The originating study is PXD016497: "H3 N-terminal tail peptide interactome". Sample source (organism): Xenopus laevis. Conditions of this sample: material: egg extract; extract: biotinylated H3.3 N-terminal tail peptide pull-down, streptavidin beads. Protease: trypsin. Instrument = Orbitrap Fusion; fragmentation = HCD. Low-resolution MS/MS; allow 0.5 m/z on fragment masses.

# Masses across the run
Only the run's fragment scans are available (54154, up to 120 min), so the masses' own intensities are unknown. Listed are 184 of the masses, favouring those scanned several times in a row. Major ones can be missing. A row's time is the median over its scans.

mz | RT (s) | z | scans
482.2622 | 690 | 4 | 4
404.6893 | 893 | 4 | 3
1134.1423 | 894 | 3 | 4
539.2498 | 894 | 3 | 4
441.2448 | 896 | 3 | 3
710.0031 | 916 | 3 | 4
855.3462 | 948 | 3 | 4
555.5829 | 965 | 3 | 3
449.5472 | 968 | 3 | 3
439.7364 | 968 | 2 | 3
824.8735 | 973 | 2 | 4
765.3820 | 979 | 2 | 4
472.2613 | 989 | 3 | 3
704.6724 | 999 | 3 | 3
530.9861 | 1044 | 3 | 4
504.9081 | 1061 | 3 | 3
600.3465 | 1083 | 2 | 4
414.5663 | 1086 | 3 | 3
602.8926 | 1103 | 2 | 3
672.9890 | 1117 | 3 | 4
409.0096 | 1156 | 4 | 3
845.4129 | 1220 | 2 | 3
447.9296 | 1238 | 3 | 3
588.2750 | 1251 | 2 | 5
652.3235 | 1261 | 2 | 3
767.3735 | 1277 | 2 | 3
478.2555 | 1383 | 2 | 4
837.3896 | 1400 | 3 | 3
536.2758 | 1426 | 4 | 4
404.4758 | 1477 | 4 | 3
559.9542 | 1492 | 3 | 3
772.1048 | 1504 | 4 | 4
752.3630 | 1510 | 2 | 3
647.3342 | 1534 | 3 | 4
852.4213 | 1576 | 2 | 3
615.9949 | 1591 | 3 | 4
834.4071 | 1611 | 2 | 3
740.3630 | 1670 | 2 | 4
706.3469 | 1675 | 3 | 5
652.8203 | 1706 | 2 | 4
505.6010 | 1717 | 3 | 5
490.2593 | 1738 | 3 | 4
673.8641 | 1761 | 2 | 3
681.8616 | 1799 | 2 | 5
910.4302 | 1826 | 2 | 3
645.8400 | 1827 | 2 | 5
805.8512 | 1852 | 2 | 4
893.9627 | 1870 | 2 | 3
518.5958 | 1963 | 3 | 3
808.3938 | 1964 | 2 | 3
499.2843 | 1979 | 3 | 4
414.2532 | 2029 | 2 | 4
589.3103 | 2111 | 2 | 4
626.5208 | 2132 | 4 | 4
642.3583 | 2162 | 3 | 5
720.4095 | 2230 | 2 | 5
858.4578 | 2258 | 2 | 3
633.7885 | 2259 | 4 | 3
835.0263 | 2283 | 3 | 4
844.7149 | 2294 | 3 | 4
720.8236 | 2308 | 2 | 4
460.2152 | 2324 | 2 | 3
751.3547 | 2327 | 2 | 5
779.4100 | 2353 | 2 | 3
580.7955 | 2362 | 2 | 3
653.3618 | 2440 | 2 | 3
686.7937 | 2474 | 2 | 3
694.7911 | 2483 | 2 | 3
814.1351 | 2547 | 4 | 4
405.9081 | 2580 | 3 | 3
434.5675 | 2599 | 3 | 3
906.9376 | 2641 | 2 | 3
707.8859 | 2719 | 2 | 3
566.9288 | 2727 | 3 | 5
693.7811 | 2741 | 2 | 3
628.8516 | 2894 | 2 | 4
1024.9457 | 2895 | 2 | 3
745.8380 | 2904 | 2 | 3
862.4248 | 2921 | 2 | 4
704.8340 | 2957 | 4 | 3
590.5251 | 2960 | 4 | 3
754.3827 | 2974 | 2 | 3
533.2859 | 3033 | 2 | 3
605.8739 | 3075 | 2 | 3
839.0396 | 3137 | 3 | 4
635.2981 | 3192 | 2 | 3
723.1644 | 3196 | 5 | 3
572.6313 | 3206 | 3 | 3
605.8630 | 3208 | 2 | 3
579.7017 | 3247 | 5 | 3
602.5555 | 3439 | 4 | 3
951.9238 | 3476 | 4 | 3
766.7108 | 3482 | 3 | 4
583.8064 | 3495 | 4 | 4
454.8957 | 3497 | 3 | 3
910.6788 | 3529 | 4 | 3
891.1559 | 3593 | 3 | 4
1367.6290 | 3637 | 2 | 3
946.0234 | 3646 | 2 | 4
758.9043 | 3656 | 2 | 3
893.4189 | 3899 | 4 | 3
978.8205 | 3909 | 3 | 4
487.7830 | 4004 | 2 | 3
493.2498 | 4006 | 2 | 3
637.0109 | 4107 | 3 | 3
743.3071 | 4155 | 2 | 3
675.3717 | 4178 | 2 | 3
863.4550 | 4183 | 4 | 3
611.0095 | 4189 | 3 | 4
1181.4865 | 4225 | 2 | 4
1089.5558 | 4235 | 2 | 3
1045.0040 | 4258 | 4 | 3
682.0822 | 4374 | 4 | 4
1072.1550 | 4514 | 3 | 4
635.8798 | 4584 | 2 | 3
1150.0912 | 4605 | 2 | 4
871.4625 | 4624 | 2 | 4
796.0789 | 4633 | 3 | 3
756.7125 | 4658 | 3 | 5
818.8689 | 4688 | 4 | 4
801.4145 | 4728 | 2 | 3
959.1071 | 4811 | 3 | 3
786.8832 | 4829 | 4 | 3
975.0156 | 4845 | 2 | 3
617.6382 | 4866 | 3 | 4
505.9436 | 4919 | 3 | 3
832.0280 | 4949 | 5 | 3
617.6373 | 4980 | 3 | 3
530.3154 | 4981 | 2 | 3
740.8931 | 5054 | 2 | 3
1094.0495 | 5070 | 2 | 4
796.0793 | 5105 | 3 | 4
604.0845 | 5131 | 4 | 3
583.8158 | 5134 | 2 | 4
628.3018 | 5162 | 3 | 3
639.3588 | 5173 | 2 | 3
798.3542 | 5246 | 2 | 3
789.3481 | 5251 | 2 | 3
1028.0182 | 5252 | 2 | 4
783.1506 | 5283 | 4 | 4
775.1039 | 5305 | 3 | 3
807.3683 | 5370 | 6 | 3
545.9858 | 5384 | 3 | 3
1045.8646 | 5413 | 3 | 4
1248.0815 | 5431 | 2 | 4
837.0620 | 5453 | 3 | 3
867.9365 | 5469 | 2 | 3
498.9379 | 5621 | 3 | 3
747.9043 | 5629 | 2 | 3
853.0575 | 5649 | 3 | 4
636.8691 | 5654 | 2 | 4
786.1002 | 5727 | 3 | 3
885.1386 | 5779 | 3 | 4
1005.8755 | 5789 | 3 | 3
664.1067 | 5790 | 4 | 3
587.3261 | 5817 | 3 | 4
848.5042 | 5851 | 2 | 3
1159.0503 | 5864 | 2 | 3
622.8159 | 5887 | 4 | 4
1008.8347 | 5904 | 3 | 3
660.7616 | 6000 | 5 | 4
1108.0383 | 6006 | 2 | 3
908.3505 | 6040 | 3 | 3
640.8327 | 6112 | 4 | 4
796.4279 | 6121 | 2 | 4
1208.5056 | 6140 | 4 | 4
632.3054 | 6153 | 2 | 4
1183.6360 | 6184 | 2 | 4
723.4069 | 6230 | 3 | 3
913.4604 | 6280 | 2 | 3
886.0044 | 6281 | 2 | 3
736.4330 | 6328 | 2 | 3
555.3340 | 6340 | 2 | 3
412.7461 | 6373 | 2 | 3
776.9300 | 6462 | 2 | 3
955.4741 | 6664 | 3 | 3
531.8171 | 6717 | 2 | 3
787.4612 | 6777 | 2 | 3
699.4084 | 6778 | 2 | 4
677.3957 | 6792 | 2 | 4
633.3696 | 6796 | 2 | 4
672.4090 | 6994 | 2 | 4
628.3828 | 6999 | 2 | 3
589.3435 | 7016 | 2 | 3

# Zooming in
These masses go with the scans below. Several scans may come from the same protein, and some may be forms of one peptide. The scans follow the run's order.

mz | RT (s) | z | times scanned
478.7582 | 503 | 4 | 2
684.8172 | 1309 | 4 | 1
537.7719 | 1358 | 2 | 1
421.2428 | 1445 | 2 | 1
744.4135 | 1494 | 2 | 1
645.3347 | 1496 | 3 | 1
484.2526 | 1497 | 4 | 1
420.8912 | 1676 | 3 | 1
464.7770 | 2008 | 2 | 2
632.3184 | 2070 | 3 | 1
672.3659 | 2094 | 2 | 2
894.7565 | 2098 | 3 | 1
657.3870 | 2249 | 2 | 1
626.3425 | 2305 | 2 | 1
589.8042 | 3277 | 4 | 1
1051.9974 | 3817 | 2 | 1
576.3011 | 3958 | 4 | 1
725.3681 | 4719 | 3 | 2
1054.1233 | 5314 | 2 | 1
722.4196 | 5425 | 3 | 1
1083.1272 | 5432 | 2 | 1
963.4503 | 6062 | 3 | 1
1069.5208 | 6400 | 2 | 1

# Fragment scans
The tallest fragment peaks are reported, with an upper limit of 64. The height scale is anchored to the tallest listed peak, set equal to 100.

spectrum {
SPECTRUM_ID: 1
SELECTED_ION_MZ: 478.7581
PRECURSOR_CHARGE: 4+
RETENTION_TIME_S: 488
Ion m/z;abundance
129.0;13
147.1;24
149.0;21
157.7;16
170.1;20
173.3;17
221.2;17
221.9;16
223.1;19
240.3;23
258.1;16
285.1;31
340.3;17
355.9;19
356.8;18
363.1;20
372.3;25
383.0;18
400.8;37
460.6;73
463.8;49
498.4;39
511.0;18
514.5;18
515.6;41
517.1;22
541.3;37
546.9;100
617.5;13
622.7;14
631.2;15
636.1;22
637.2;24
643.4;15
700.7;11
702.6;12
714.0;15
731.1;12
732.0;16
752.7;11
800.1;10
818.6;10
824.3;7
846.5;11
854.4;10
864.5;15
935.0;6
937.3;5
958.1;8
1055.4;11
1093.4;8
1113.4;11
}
Suggested sequence: unknown

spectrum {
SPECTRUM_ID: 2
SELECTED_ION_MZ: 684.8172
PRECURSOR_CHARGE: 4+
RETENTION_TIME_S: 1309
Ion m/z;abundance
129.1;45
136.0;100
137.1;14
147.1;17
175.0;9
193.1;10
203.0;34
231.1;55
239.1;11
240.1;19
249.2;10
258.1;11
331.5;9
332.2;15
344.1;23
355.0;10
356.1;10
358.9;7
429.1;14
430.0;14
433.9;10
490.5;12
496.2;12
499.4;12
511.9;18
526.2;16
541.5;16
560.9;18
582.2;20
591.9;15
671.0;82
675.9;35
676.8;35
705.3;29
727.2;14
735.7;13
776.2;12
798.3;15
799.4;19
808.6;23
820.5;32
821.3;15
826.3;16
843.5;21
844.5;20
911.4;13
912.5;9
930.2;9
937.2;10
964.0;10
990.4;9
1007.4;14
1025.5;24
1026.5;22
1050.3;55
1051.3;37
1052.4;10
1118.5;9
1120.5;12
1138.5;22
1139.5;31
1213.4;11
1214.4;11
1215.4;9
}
Suggested sequence: GGYGGRLDTSSSEQKYPQQDSYGQK
Est. probability: 99%
Protein: MGC82028 protein (taf15.L, Q66J39)
Peak annotations: 136.0 imm Y; 1050.3 y9; 820.5 y22^3; 1138.5 b12; 843.5 y14^2; 582.2 y5; 560.9 b12-H2O^2; 147.1 y1; 526.2 b11^2; 332.2 y3; 735.7 y12^2; 776.2 b8; 1213.4 y10; 930.2 y16^2

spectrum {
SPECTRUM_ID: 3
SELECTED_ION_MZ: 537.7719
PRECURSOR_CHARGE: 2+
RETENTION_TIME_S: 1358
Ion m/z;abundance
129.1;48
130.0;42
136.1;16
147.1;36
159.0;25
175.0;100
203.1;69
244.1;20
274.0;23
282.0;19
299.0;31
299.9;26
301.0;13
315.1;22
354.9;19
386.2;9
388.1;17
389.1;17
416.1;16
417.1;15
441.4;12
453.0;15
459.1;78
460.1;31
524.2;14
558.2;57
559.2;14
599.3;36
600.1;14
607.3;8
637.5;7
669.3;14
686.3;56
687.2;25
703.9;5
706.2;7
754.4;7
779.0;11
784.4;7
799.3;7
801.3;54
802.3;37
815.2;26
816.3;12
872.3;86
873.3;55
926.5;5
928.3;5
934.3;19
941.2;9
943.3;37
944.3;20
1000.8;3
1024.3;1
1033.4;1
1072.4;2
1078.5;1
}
Suggested sequence: MAADQVANVR
Est. probability: 99%
Protein: Uncharacterized protein (XELAEV_18035488mg, A0A974CG04)
Peak annotations: 175.0 y1 or a2; 872.3 y8; 459.1 y4; 203.1 b2; 558.2 y5; 686.3 y6; 873.3 y8 13C; 801.3 y7; 943.3 y9; 460.1 y4 13C; 687.2 b7; 274.0 b3 or y2; 944.3 y9 13C; 389.1 b4; 388.1 y3; 559.2 y5 13C; 669.3 y6-NH3 or b7-H2O; 926.5 y9-NH3

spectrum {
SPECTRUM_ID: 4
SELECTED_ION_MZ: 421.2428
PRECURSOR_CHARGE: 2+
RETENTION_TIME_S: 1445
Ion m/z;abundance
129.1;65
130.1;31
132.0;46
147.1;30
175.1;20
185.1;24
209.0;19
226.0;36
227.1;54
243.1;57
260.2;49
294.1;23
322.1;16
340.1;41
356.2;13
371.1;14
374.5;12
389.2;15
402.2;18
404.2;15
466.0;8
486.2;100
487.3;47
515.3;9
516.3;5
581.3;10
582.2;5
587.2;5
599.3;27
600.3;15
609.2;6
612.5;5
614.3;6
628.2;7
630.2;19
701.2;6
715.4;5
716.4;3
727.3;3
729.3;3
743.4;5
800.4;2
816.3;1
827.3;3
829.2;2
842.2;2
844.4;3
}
Suggested sequence: NQIPEIK
Est. probability: 99%
Protein: Prefoldin subunit 3 (vbp1.L, Q7SYV4)
Peak annotations: 486.2 y4; 129.1 y1-H2O; 243.1 b2; 260.2 y2; 226.0 b2-NH3; 147.1 y1; 599.3 y5; 389.2 y3; 371.1 y3-H2O; 356.2 b3; 581.3 y5-H2O; 727.3 y6

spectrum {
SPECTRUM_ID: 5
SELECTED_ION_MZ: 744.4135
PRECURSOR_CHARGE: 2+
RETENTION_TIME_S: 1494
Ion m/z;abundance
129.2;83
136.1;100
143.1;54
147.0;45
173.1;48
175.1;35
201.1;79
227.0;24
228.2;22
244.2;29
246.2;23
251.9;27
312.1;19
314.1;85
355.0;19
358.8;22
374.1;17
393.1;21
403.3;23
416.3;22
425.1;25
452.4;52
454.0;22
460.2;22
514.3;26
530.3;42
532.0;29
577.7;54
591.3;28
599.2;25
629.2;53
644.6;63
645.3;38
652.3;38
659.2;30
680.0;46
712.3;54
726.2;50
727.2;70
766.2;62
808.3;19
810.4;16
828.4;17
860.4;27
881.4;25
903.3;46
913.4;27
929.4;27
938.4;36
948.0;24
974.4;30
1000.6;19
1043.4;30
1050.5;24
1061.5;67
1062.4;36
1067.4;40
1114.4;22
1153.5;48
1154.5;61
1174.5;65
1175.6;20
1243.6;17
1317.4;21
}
Suggested sequence: SLLLSAHGGYDKVK
Est. probability: 99%
Protein: Enoyl reductase (ER) domain-containing protein (XELAEV_18043844mg, A0A974BXQ3)
Peak annotations: 136.1 imm Y; 314.1 b3; 201.1 b2; 1061.5 y10; 1174.5 y11; 644.6 y12^2; 766.2 y7; 452.4 y8^2; 173.1 a2; 903.3 y8; 147.0 y1; 652.3 y5; 1062.4 y10 13C; 1043.4 y10-H2O; 974.4 y9; 514.3 b5; 246.2 y2; 1114.4 b11; 1175.6 y11 13C; 374.1 y3

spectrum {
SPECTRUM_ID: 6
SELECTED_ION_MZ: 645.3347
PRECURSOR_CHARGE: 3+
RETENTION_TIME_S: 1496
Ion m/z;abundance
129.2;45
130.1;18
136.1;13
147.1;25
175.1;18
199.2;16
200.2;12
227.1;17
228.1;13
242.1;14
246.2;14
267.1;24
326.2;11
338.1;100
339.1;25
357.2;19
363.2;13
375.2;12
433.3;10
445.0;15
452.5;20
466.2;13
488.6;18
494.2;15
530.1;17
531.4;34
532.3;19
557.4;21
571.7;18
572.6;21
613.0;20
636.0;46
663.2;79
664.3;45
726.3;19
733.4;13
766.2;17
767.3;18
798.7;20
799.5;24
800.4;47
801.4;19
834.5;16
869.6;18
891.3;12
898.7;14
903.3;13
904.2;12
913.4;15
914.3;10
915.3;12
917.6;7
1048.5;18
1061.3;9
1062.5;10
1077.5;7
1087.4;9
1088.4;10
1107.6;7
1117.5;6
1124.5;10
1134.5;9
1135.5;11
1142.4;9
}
Suggested sequence: HENLKENGVLHPIDYR
Est. probability: 99%
Protein: Enoyl reductase (ER) domain-containing protein (XELAEV_18043844mg, A0A974BXQ3)
Peak annotations: 338.1 y2; 663.2 y5; 800.4 y6; 636.0 b11^2; 664.3 y5 13C; 267.1 b2; 801.4 y6 13C; 175.1 y1; 227.1 y3^2; 834.5 y14^2; 494.2 b4; 913.4 y7; 363.2 b3-H2O; 136.1 imm Y; 733.4 b6-H2O; 466.2 a4; 433.3 b7^2; 914.3 y7 13C; 1134.5 b10; 1117.5 b10-NH3

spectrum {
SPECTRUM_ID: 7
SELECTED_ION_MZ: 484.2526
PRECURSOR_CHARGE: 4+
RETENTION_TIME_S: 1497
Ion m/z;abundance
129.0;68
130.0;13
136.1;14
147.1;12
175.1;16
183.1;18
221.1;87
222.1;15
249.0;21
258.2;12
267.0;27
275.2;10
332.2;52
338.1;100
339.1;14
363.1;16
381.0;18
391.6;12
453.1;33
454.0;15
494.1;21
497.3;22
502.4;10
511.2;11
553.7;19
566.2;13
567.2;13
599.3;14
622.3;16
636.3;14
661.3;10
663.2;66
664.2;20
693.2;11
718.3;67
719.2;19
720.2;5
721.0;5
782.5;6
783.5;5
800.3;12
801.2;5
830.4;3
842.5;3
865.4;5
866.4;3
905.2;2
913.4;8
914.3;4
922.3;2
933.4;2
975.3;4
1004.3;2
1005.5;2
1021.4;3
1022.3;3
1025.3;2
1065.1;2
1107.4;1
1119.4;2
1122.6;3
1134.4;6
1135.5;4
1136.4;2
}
The same neutral mass as scan 6, in a different charge state and at about the same time. Shared peaks include scan 6's b4, b10, b11^2, y1, y2, y5, y6 and y7.
Suggested sequence: HENLKENGVLHPIDYR
Est. probability: 99%
Protein: Enoyl reductase (ER) domain-containing protein (XELAEV_18043844mg, A0A974BXQ3)
Peak annotations: 338.1 y2; 663.2 y5; 332.2 y5^2; 453.1 y3; 267.0 b2; 249.0 b2-H2O; 494.1 b4; 664.2 y5 13C; 381.0 b3; 622.3 b5; 175.1 y1; 363.1 b3-H2O; 636.3 b11^2; 136.1 imm Y; 566.2 y4; 800.3 y6; 511.2 b9^2; 502.4 b9-H2O^2; 913.4 y7; 1134.4 b10; 801.2 y6 13C; 865.4 b7; 914.3 y7 13C; 1135.5 b10 13C; 1021.4 b9; 866.4 b7 13C; 1022.3 b9 13C; 922.3 b8

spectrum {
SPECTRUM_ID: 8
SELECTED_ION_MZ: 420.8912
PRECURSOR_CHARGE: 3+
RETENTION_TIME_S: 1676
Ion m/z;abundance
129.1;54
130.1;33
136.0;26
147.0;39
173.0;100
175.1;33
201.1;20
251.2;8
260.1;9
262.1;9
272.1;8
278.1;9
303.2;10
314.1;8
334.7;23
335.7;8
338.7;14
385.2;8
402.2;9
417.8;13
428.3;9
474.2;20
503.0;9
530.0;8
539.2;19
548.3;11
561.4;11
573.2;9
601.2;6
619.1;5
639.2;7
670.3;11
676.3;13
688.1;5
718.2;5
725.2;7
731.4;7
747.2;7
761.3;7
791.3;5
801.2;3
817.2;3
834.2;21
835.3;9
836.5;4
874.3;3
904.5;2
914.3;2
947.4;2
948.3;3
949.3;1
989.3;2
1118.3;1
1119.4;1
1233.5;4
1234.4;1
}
Relative to scan 5, this peptide measures about 227.16 Da lighter. Recurring here: scan 5's b2, b3 and y1. Moved by the same mass, divided by the ion's charge: scan 5's y7 to 539.2 (y5 here), y8 to 676.3 (y6 here), y8^2 to 338.7 (y6^2 here), y9 to 747.2 (y7 here), y10 to 834.2 (y8 here).
Suggested sequence: SLLLSAHGGYDK
Est. probability: 99%
Protein: Enoyl reductase (ER) domain-containing protein (XELAEV_18043844mg, A0A974BXQ3)
Peak annotations: 173.0 a2; 129.1 y1-H2O; 147.0 y1; 136.0 imm Y; 834.2 y8; 201.1 b2; 474.2 y9^2; 539.2 y5; 338.7 y6^2; 676.3 y6; 417.8 y8^2; 835.3 y8 13C; 262.1 y2; 314.1 b3; 747.2 y7; 817.2 y8-NH3; 947.4 y9

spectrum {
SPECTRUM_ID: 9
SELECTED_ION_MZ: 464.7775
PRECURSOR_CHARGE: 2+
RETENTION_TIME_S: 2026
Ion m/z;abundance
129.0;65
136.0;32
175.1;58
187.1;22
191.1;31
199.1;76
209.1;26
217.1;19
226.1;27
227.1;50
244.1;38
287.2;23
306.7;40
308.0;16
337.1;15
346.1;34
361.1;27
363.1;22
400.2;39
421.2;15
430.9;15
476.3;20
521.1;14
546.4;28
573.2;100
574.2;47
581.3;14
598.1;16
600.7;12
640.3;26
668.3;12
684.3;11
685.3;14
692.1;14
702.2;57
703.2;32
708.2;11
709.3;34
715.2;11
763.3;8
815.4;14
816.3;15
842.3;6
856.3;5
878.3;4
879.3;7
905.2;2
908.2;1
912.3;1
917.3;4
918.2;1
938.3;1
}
Suggested sequence: IIEPLTSR
Est. probability: 90%
Protein: Replication factor C subunit 4 (rfc4.L, Q76LD2)
Peak annotations: 573.2 y5; 199.1 a2; 175.1 y1; 702.2 y6; 227.1 b2; 574.2 y5 13C; 244.1 y2-H2O; 346.1 y3-NH3; 703.2 y6 13C; 209.1 b2-H2O; 287.2 y5^2; 363.1 y3; 476.3 y4; 815.4 y7; 685.3 y6-NH3; 684.3 y6-H2O

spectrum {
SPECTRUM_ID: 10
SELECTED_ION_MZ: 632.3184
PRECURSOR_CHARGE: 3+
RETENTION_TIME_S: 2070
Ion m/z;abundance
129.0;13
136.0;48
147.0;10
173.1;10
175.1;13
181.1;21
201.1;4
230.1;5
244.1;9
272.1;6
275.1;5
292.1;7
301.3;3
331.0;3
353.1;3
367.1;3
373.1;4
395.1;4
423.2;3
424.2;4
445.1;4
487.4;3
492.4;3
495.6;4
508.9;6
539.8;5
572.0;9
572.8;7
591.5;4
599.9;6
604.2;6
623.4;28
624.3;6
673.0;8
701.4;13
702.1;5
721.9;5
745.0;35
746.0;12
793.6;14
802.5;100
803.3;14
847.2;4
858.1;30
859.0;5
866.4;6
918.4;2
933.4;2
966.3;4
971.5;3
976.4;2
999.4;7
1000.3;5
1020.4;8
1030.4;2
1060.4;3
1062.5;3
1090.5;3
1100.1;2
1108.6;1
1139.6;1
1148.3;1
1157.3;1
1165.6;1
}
Suggested sequence: YQDSGVTQPLRPYTNR
Est. probability: 99%
Protein: Protein CASC3 (casc3.S, A0A8J1LVW0)
Peak annotations: 802.5 y14^2; 136.0 imm Y; 745.0 y13^2; 623.4 y10^2 or b11^2; 793.6 y14-H2O^2; 701.4 y12^2; 175.1 y1; 673.0 y11^2; 292.1 b2; 866.4 y15^2; 272.1 y2-NH3; 508.9 y8^2; 275.1 b2-NH3; 976.4 b9

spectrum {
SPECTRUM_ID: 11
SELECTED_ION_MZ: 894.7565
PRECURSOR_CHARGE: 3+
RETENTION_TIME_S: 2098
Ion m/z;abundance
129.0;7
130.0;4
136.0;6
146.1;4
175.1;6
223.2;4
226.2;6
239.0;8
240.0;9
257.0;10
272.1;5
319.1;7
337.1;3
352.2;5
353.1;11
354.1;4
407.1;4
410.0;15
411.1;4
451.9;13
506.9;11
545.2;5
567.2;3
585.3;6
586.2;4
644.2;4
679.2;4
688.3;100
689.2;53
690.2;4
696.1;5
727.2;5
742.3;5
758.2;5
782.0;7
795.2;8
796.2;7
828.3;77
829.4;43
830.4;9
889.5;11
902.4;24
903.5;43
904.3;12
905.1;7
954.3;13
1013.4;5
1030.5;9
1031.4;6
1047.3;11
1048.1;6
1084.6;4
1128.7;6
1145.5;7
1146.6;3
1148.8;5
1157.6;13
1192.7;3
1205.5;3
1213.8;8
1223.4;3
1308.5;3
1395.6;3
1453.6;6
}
Suggested sequence: QQLGYGETPQQGSYDQPGYGQKPR
Est. probability: 99%
Protein: MGC82028 protein (taf15.L, Q66J39)
Peak annotations: 688.3 b13^2; 903.5 y16^2; 902.4 y8; 410.0 b4-NH3; 451.9 y8^2; 954.3 y17^2; 353.1 b3-NH3; 1047.3 y19^2; 257.0 b2; 1030.5 y9; 240.0 b2-NH3; 239.0 b2-H2O; 1213.8 y22^2; 1145.5 y10; 585.3 y5; 136.0 imm Y; 1128.7 y20^2; 175.1 y1; 1031.4 y9 13C; 758.2 b7-H2O; 272.1 y2; 352.2 b3-H2O; 1013.4 y9-NH3; 411.1 b4-NH3 13C; 644.2 b12^2; 1395.6 y12; 567.2 y5-H2O; 1308.5 y11; 1146.6 y10 13C

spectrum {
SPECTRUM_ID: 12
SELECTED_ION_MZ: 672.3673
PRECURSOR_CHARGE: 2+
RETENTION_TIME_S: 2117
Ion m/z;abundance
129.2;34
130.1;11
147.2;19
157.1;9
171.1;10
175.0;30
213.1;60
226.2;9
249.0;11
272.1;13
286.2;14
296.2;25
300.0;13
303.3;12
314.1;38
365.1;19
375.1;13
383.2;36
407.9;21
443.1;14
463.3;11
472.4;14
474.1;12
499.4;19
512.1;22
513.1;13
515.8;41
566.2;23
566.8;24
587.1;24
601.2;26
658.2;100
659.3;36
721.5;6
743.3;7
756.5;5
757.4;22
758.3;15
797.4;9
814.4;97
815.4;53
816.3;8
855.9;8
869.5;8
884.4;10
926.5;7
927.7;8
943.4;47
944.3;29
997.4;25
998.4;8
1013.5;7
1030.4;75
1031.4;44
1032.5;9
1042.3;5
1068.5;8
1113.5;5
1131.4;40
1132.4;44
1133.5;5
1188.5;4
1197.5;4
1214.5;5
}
Suggested sequence: [Acetyl]-AVTSEGVGGAGLKR
Est. probability: 99%
Protein: a variant or close relative of Prefoldin subunit 3 (vbp1.L, Q7SYV4)
Peak annotations: 658.2 y7; 814.4 y9; 1030.4 y11; 213.1 b2; 815.4 y9 13C; 943.4 y10; 1031.4 y11 13C; 515.8 y11^2; 1131.4 y12; 314.1 b3; 383.2 b4-H2O; 659.3 y7 13C; 175.0 y1; 944.3 y10 13C; 601.2 y6; 296.2 b3-H2O; 587.1 b6; 566.2 y12^2; 757.4 y8; 512.1 b5-H2O; 407.9 y9^2; 472.4 y10^2; 286.2 a3 or y2-NH3; 303.3 y2; 463.3 y10-H2O^2; 157.1 y1-H2O; 797.4 y9-NH3; 926.5 y10-NH3; 743.3 b8; 1113.5 y12-H2O

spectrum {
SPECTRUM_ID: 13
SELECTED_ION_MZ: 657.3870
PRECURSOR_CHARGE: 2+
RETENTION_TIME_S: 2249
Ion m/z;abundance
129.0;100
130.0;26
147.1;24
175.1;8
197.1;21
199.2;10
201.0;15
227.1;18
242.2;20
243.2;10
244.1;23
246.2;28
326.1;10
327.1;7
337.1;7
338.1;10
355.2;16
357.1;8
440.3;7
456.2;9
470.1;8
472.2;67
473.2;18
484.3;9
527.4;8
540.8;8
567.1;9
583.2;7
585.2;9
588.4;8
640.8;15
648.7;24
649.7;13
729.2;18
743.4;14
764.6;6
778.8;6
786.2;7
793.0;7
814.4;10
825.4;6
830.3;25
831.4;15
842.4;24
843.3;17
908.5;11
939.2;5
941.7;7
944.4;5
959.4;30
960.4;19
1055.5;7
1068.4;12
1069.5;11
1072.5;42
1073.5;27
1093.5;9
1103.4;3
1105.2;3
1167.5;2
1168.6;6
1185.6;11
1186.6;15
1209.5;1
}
Suggested sequence: KLIESSALPEVK
Est. probability: 99%
Protein: Glutathione S-transferase kappa (gstk1.L, A0A1L8FIX2)
Peak annotations: 129.0 y1-H2O; 472.2 y4; 1072.5 y10; 959.4 y9; 246.2 y2; 1073.5 y10 13C; 830.3 y8; 842.4 b8; 147.1 y1; 242.2 b2; 960.4 y9 13C; 729.2 b7; 473.2 y4 13C; 843.3 b8 13C; 355.2 b3; 831.4 y8 13C; 743.4 y7; 1068.4 b10; 1185.6 y11; 814.4 a8; 338.1 b3-NH3; 484.3 b4; 585.2 y5; 456.2 a4; 357.1 y3-H2O; 337.1 b3-H2O; 1055.5 y10-NH3; 825.4 b8-NH3; 1168.6 y11-NH3; 939.2 b9

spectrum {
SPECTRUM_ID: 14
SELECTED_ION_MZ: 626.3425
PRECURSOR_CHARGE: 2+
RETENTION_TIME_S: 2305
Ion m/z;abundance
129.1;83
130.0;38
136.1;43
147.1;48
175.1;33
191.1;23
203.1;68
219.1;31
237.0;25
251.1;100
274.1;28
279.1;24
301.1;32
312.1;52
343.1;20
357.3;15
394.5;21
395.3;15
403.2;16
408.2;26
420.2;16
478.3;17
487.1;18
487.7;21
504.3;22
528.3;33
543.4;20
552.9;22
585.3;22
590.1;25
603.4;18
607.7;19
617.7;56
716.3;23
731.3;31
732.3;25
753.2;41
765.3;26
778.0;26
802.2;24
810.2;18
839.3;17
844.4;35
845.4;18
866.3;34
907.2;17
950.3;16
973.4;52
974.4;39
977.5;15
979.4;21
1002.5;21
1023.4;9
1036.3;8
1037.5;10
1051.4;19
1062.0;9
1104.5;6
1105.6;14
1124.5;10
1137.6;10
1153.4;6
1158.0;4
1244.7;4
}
Suggested sequence: FMELNLTQKK
Est. probability: 99%
Protein: Prefoldin subunit 3 (vbp1.L, Q7SYV4)
Peak annotations: 251.1 a2; 129.1 y1-H2O; 617.7 precursor-H2O^2; 973.4 y8; 147.1 y1; 974.4 y8 13C; 844.4 y7; 731.3 y6; 408.2 b3; 279.1 b2; 504.3 y4; 552.9 y9^2; 845.4 y7 13C; 487.1 y8^2 or y4-NH3; 403.2 y3; 977.5 b8; 1105.6 b9; 1104.5 y9

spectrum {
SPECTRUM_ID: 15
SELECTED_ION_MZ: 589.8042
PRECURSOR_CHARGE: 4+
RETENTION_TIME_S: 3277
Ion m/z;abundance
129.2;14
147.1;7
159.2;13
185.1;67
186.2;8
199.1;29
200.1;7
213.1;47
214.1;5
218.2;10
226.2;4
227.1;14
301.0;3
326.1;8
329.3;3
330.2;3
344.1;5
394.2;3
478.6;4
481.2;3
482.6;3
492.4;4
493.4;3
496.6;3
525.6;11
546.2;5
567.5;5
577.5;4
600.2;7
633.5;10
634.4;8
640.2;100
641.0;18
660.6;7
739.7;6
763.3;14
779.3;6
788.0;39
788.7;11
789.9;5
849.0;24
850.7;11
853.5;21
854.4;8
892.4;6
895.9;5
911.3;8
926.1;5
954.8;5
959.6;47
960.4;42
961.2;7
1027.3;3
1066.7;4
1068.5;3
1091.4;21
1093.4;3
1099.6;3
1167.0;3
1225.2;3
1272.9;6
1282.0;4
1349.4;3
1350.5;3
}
Suggested sequence: VILIPDMPKEEAEKDATEEAK
Est. probability: 99%
Protein: Enoyl reductase (ER) domain-containing protein (XELAEV_18043844mg, A0A974BXQ3)
Peak annotations: 640.2 y17^3; 185.1 a2; 213.1 b2; 959.6 y17^2; 788.0 y14^2; 853.5 y15^2; 1091.4 y10; 763.3 y7; 129.2 y1-H2O; 525.6 y14^3; 788.7 b14-H2O^2 or b14-NH3^2; 218.2 y2; 633.5 b11^2; 911.3 y16^2; 326.1 b3; 147.1 y1; 546.2 y10^2; 1349.4 y12

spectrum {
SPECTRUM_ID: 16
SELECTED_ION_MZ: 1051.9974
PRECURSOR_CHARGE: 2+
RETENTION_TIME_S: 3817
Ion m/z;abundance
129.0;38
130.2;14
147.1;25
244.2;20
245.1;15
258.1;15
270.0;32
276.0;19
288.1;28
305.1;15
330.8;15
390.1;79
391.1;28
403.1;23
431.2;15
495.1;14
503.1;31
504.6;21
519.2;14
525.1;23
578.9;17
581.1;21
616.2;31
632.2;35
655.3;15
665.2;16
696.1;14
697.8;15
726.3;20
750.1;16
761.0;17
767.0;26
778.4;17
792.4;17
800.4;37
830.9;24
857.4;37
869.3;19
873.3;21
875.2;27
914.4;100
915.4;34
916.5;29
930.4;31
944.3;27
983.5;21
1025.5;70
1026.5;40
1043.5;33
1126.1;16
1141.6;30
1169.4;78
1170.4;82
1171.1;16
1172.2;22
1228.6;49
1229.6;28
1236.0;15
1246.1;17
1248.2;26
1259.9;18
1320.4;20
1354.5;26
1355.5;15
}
Suggested sequence: [Acetyl]-ASSDQTDQSVQGGPSLINEK
Est. probability: 99%
Protein: Peroxisomal membrane protein PEX14 (pex14.L, A0A8J0T8A1)
Peak annotations: 914.4 y9; 390.1 y3; 1228.6 y12; 129.0 y1-H2O; 800.4 y7; 857.4 y8; 632.2 b6; 915.4 y9 13C; 270.0 b3-H2O; 616.2 y5; 503.1 y4; 1141.6 y11; 1229.6 y12 13C; 288.1 b3; 391.1 y3 13C; 944.3 b9-H2O; 875.2 b8; 147.1 y1; 403.1 b4; 276.0 y2; 258.1 y2-H2O

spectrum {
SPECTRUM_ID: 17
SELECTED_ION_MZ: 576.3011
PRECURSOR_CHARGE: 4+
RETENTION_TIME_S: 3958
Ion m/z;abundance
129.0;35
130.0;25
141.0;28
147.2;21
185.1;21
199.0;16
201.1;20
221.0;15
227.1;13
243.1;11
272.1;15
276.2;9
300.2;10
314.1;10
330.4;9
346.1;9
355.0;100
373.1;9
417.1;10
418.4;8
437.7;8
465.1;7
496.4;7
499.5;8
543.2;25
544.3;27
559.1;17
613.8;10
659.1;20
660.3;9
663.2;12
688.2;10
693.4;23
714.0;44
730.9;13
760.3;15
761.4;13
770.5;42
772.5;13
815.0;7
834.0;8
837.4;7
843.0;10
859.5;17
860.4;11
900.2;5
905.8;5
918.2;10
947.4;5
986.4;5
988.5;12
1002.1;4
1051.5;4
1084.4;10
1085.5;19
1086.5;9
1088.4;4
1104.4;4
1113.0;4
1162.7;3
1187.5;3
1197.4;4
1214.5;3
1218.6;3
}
Suggested sequence: IWSEDKDITEPESILEAAKK
Est. probability: 99%
Protein: Glutathione S-transferase kappa (gstk1.L, A0A1L8FIX2)
Peak annotations: 129.0 y1-H2O; 543.2 y10^2; 147.2 y1; 1085.5 y10; 859.5 y8; 272.1 a2; 772.5 y7 or y14^2; 988.5 y9; 860.4 y8 13C; 300.2 b2; 417.1 y4; 1086.5 y10 13C; 330.4 y6^2; 346.1 y3; 437.7 b7^2; 1088.4 b9; 1002.1 y18^2; 1214.5 y11

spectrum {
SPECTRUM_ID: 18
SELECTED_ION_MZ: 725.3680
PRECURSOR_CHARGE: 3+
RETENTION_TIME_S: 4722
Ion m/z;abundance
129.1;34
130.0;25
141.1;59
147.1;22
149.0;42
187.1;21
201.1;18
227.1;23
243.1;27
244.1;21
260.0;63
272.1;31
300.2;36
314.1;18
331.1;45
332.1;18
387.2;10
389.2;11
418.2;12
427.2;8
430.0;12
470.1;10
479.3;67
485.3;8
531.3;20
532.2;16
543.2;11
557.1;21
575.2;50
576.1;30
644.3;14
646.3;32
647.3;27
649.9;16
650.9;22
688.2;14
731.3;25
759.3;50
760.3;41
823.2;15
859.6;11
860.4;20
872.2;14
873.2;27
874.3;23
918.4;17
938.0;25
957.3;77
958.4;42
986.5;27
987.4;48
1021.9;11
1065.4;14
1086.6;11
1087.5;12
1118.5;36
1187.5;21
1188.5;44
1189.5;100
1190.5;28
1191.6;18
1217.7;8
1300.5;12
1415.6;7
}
Compared with scan 17, this peptide measures about 128.09 Da lighter. The peaks in common include that scan's b2 and y1. Moved by the same mass, divided by the ion's charge: scan 17's y8 to 731.3 (y7 here), y9 to 860.4 (y8 here), y10 to 957.3 (y9 here), y10^2 to 479.3 (y9^2 here), y11 to 1086.6 (y10 here).
Suggested sequence: IWSEDKDITEPESILEAAK
Est. probability: 99%
Protein: Glutathione S-transferase kappa (gstk1.L, A0A1L8FIX2)
Peak annotations: 957.3 y9; 479.3 y9^2; 759.3 b6; 987.4 b8; 958.4 y9 13C; 300.2 b2; 129.1 y1-H2O; 272.1 a2; 731.3 y7; 938.0 y17^2; 650.9 y12^2; 147.1 y1; 1187.5 y11; 531.3 y5; 860.4 y8; 201.1 y2-NH3; 644.3 y6; 418.2 y4; 1300.5 y12; 1086.6 y10; 387.2 b3; 1217.7 b10; 485.3 b8-H2O^2; 1415.6 y13

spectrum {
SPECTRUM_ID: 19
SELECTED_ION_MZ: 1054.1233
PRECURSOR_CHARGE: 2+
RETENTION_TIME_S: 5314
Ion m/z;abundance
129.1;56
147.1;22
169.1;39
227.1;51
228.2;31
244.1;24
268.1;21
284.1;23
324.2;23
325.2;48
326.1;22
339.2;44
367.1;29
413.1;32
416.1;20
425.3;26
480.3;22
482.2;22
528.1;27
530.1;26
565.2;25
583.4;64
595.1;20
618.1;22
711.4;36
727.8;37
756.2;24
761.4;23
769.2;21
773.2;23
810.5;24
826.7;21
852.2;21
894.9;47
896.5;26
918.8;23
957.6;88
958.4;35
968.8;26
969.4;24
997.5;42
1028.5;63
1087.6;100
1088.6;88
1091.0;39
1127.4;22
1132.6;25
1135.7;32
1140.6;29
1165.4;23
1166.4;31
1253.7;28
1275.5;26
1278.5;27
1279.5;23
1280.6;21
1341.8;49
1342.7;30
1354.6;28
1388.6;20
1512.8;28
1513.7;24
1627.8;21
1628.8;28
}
Suggested sequence: IGPVLDGTTLQSDVKPILLK
Est. probability: 99%
Protein: Uncharacterized protein (XELAEV_18035488mg, A0A974CG04)
Peak annotations: 583.4 y5; 339.2 a4; 997.5 y19^2; 711.4 y6; 1140.6 y10; 367.1 b4; 1512.8 y14; 1253.7 y11; 1354.6 y12; 810.5 y7; 1513.7 y14 13C; 969.4 y18^2; 1165.4 b12-NH3; 480.3 b5; 147.1 y1; 268.1 b3; 1627.8 y15; 595.1 b6

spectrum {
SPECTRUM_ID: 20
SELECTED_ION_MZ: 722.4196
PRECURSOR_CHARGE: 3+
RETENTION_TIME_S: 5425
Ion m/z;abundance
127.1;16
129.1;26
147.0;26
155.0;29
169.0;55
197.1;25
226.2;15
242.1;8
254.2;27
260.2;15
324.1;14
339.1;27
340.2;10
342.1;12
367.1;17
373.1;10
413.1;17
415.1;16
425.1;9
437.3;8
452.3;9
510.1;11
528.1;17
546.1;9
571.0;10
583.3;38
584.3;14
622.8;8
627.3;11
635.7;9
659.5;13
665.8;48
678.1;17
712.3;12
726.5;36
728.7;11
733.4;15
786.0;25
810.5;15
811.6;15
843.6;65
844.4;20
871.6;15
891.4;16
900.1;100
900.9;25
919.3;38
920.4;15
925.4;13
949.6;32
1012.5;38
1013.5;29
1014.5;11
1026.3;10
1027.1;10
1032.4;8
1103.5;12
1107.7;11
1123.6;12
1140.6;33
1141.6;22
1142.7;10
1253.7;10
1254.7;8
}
Suggested sequence: IGPVLDDTTLQSDVKPILLK
Est. probability: 99%
Protein: a variant or close relative of Uncharacterized protein (XELAEV_18035488mg, A0A974CG04)
Peak annotations: 900.1 y16^2; 843.6 y15^2; 665.8 y18^3; 1012.5 y9; 583.3 y5; 1140.6 y10; 949.6 y17^2; 1013.5 y9 13C; 339.1 a4; 147.0 y1; 786.0 y14^2; 1141.6 y10 13C; 678.1 y12^2 or b13^2; 367.1 b4; 810.5 y7; 260.2 y2; 584.3 y5 13C; 925.4 y8; 627.3 y11^2; 373.1 y3; 1253.7 y11; 571.0 y10^2; 1254.7 y11 13C; 242.1 y2-H2O

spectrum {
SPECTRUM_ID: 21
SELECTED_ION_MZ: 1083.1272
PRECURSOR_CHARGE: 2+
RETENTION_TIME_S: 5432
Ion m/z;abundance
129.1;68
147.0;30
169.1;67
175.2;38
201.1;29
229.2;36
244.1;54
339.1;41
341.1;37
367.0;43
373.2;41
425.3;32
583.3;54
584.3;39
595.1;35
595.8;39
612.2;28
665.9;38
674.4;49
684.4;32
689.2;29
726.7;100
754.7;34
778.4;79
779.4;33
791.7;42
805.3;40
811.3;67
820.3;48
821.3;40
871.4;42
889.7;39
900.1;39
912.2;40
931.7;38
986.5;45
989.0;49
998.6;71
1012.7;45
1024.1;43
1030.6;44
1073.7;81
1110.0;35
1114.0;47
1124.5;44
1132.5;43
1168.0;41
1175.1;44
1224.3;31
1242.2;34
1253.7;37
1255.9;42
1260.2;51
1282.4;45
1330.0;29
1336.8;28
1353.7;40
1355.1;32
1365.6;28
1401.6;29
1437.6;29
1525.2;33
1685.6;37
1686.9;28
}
Same neutral mass as scan 20, in a different charge state and at about the same time. Recurring here: that scan's b4, y1, y3, y5, y9, y11 and y16^2.
Suggested sequence: IGPVLDDTTLQSDVKPILLK
Est. probability: 90%
Protein: a variant or close relative of Uncharacterized protein (XELAEV_18035488mg, A0A974CG04)
Peak annotations: 1073.7 precursor-H2O^2; 811.3 b8; 583.3 y5; 1012.7 y9; 367.0 b4; 373.2 y3; 912.2 b9; 900.1 y16^2; 1685.6 y15; 1253.7 y11; 595.1 b6; 147.0 y1; 1437.6 b14-NH3 or y13-H2O; 1336.8 y12-H2O

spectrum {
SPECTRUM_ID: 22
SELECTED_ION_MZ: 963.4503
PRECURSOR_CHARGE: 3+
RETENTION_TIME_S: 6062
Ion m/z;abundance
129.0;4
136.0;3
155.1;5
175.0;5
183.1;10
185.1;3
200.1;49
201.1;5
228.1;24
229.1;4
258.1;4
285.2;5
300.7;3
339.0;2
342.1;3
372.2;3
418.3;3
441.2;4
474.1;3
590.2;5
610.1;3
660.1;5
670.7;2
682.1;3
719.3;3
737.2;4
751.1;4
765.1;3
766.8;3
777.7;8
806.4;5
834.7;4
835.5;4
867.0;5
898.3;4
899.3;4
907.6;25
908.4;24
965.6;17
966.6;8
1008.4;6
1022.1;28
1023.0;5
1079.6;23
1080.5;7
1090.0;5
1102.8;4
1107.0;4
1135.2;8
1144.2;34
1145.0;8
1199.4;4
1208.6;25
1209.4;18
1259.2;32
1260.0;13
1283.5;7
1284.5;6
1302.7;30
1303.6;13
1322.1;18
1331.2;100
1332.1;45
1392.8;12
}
Suggested sequence: NLGSTEEDLDFLRDQFTTSEVNMAR
Est. probability: 99%
Protein: a variant or close relative of Prefoldin subunit 3 (vbp1.L, Q7SYV4)
Peak annotations: 1331.2 y23^2; 200.1 a2; 1144.2 y19^2; 1259.2 y21^2; 1302.7 y22^2; 1022.1 y17^2; 907.6 y8 or y15^2; 1208.6 y20^2; 228.1 b2; 1079.6 y18^2; 1322.1 b23^2 or y23-H2O^2; 965.6 y16^2; 1283.5 y11; 1284.5 y11 13C; 1008.4 y9; 285.2 b3; 806.4 y7; 175.0 y1; 590.2 y5; 719.3 y6; 474.1 y4-NH3; 372.2 b4

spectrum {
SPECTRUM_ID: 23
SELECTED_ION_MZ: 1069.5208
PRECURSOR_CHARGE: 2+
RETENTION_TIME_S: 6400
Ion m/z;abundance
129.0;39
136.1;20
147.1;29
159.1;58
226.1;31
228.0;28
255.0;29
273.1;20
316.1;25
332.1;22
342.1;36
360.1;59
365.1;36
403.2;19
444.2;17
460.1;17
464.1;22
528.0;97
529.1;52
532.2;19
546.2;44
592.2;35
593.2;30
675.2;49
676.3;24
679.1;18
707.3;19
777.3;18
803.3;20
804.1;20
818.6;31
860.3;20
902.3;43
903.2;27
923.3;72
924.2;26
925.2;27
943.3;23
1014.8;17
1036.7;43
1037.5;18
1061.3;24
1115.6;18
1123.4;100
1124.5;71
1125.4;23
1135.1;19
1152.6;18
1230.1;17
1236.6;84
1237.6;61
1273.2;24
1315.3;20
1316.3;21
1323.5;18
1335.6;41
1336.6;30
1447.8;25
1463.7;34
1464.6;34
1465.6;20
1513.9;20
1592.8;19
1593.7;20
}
Suggested sequence: [Acetyl]-TESWEQVLSISEDKVSMK
Est. probability: 99%
Protein: Cysteine--tRNA ligase, cytoplasmic (cars1.S, A0A1L8GE24)
Peak annotations: 1123.4 y10; 528.0 b4-H2O; 1236.6 y11; 923.3 y8; 1124.5 y10 13C; 1237.6 y11 13C; 360.1 b3; 159.1 imm W; 675.2 b5; 546.2 b4; 902.3 b7; 1036.7 y9; 1335.6 y12; 129.0 y1-H2O; 365.1 y3; 342.1 b3-H2O; 592.2 y5; 1464.6 y13 13C; 1463.7 y13; 1336.6 y12 13C; 147.1 y1; 255.0 b2-H2O; 903.2 b7 13C; 924.2 y8 13C; 1061.3 precursor-NH3^2; 676.3 b5 13C; 464.1 y4; 332.1 a3; 273.1 b2; 1593.7 y14 13C; 803.3 b6; 707.3 y6; 1592.8 y14; 1037.5 y9 13C

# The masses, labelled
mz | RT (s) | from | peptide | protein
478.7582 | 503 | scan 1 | unassigned | -
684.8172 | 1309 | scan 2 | GGYGGRLDTSSSEQKYPQQDSYGQK | taf15.L
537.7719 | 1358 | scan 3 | MAADQVANVR | Uncharacterized protein (A0A974CG04)
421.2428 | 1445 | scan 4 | NQIPEIK | vbp1.L
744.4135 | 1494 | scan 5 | SLLLSAHGGYDKVK | Enoyl reductase (ER) domain-containing protein (A0A974BXQ3)
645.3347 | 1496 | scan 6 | HENLKENGVLHPIDYR | Enoyl reductase (ER) domain-containing protein (A0A974BXQ3)
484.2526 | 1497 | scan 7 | HENLKENGVLHPIDYR | Enoyl reductase (ER) domain-containing protein (A0A974BXQ3)
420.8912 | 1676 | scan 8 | SLLLSAHGGYDK | Enoyl reductase (ER) domain-containing protein (A0A974BXQ3)
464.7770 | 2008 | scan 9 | IIEPLTSR | rfc4.L
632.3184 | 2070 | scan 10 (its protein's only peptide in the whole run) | YQDSGVTQPLRPYTNR | casc3.S (rests on one peptide)
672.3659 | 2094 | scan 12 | [Acetyl]-AVTSEGVGGAGLKR | a variant or close relative of vbp1.L
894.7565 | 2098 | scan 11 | QQLGYGETPQQGSYDQPGYGQKPR | taf15.L
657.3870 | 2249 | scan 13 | KLIESSALPEVK | gstk1.L
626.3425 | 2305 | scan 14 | FMELNLTQKK | vbp1.L
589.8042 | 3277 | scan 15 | VILIPDMPKEEAEKDATEEAK | Enoyl reductase (ER) domain-containing protein (A0A974BXQ3)
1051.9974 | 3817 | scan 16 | [Acetyl]-ASSDQTDQSVQGGPSLINEK | pex14.L
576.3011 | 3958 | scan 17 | IWSEDKDITEPESILEAAKK | gstk1.L
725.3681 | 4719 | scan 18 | IWSEDKDITEPESILEAAK | gstk1.L
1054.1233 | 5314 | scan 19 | IGPVLDGTTLQSDVKPILLK | Uncharacterized protein (A0A974CG04)
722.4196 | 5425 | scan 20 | IGPVLDDTTLQSDVKPILLK | a variant or close relative of Uncharacterized protein (A0A974CG04)
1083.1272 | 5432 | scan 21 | IGPVLDDTTLQSDVKPILLK | a variant or close relative of Uncharacterized protein (A0A974CG04)
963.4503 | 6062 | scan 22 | NLGSTEEDLDFLRDQFTTSEVNMAR | a variant or close relative of vbp1.L
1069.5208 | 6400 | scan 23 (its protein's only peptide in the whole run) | [Acetyl]-TESWEQVLSISEDKVSMK | cars1.S (rests on one peptide)

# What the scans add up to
- Scans 2 and 11: 2 peptides of MGC82028 protein (taf15.L, Q66J39). These scans cover residues 119-167 of its 475 residues.
- Scans 3, 19, 20 and 21: 3 peptides of Uncharacterized protein (XELAEV_18035488mg, A0A974CG04) or of its close relatives.
- Scans 4, 12, 14 and 22: 4 peptides of Prefoldin subunit 3 (vbp1.L, Q7SYV4) or of its close relatives.
- Scans 5, 6, 7, 8 and 15: 4 peptides of Enoyl reductase (ER) domain-containing protein (XELAEV_18043844mg, A0A974BXQ3). These scans cover residues 75-88, 250-265 and 407-427 of its 483 residues.
- Scans 13, 17 and 18: 3 peptides of Glutathione S-transferase kappa (gstk1.L, A0A1L8FIX2). These scans cover residues 124-143 and 153-164 of its 223 residues.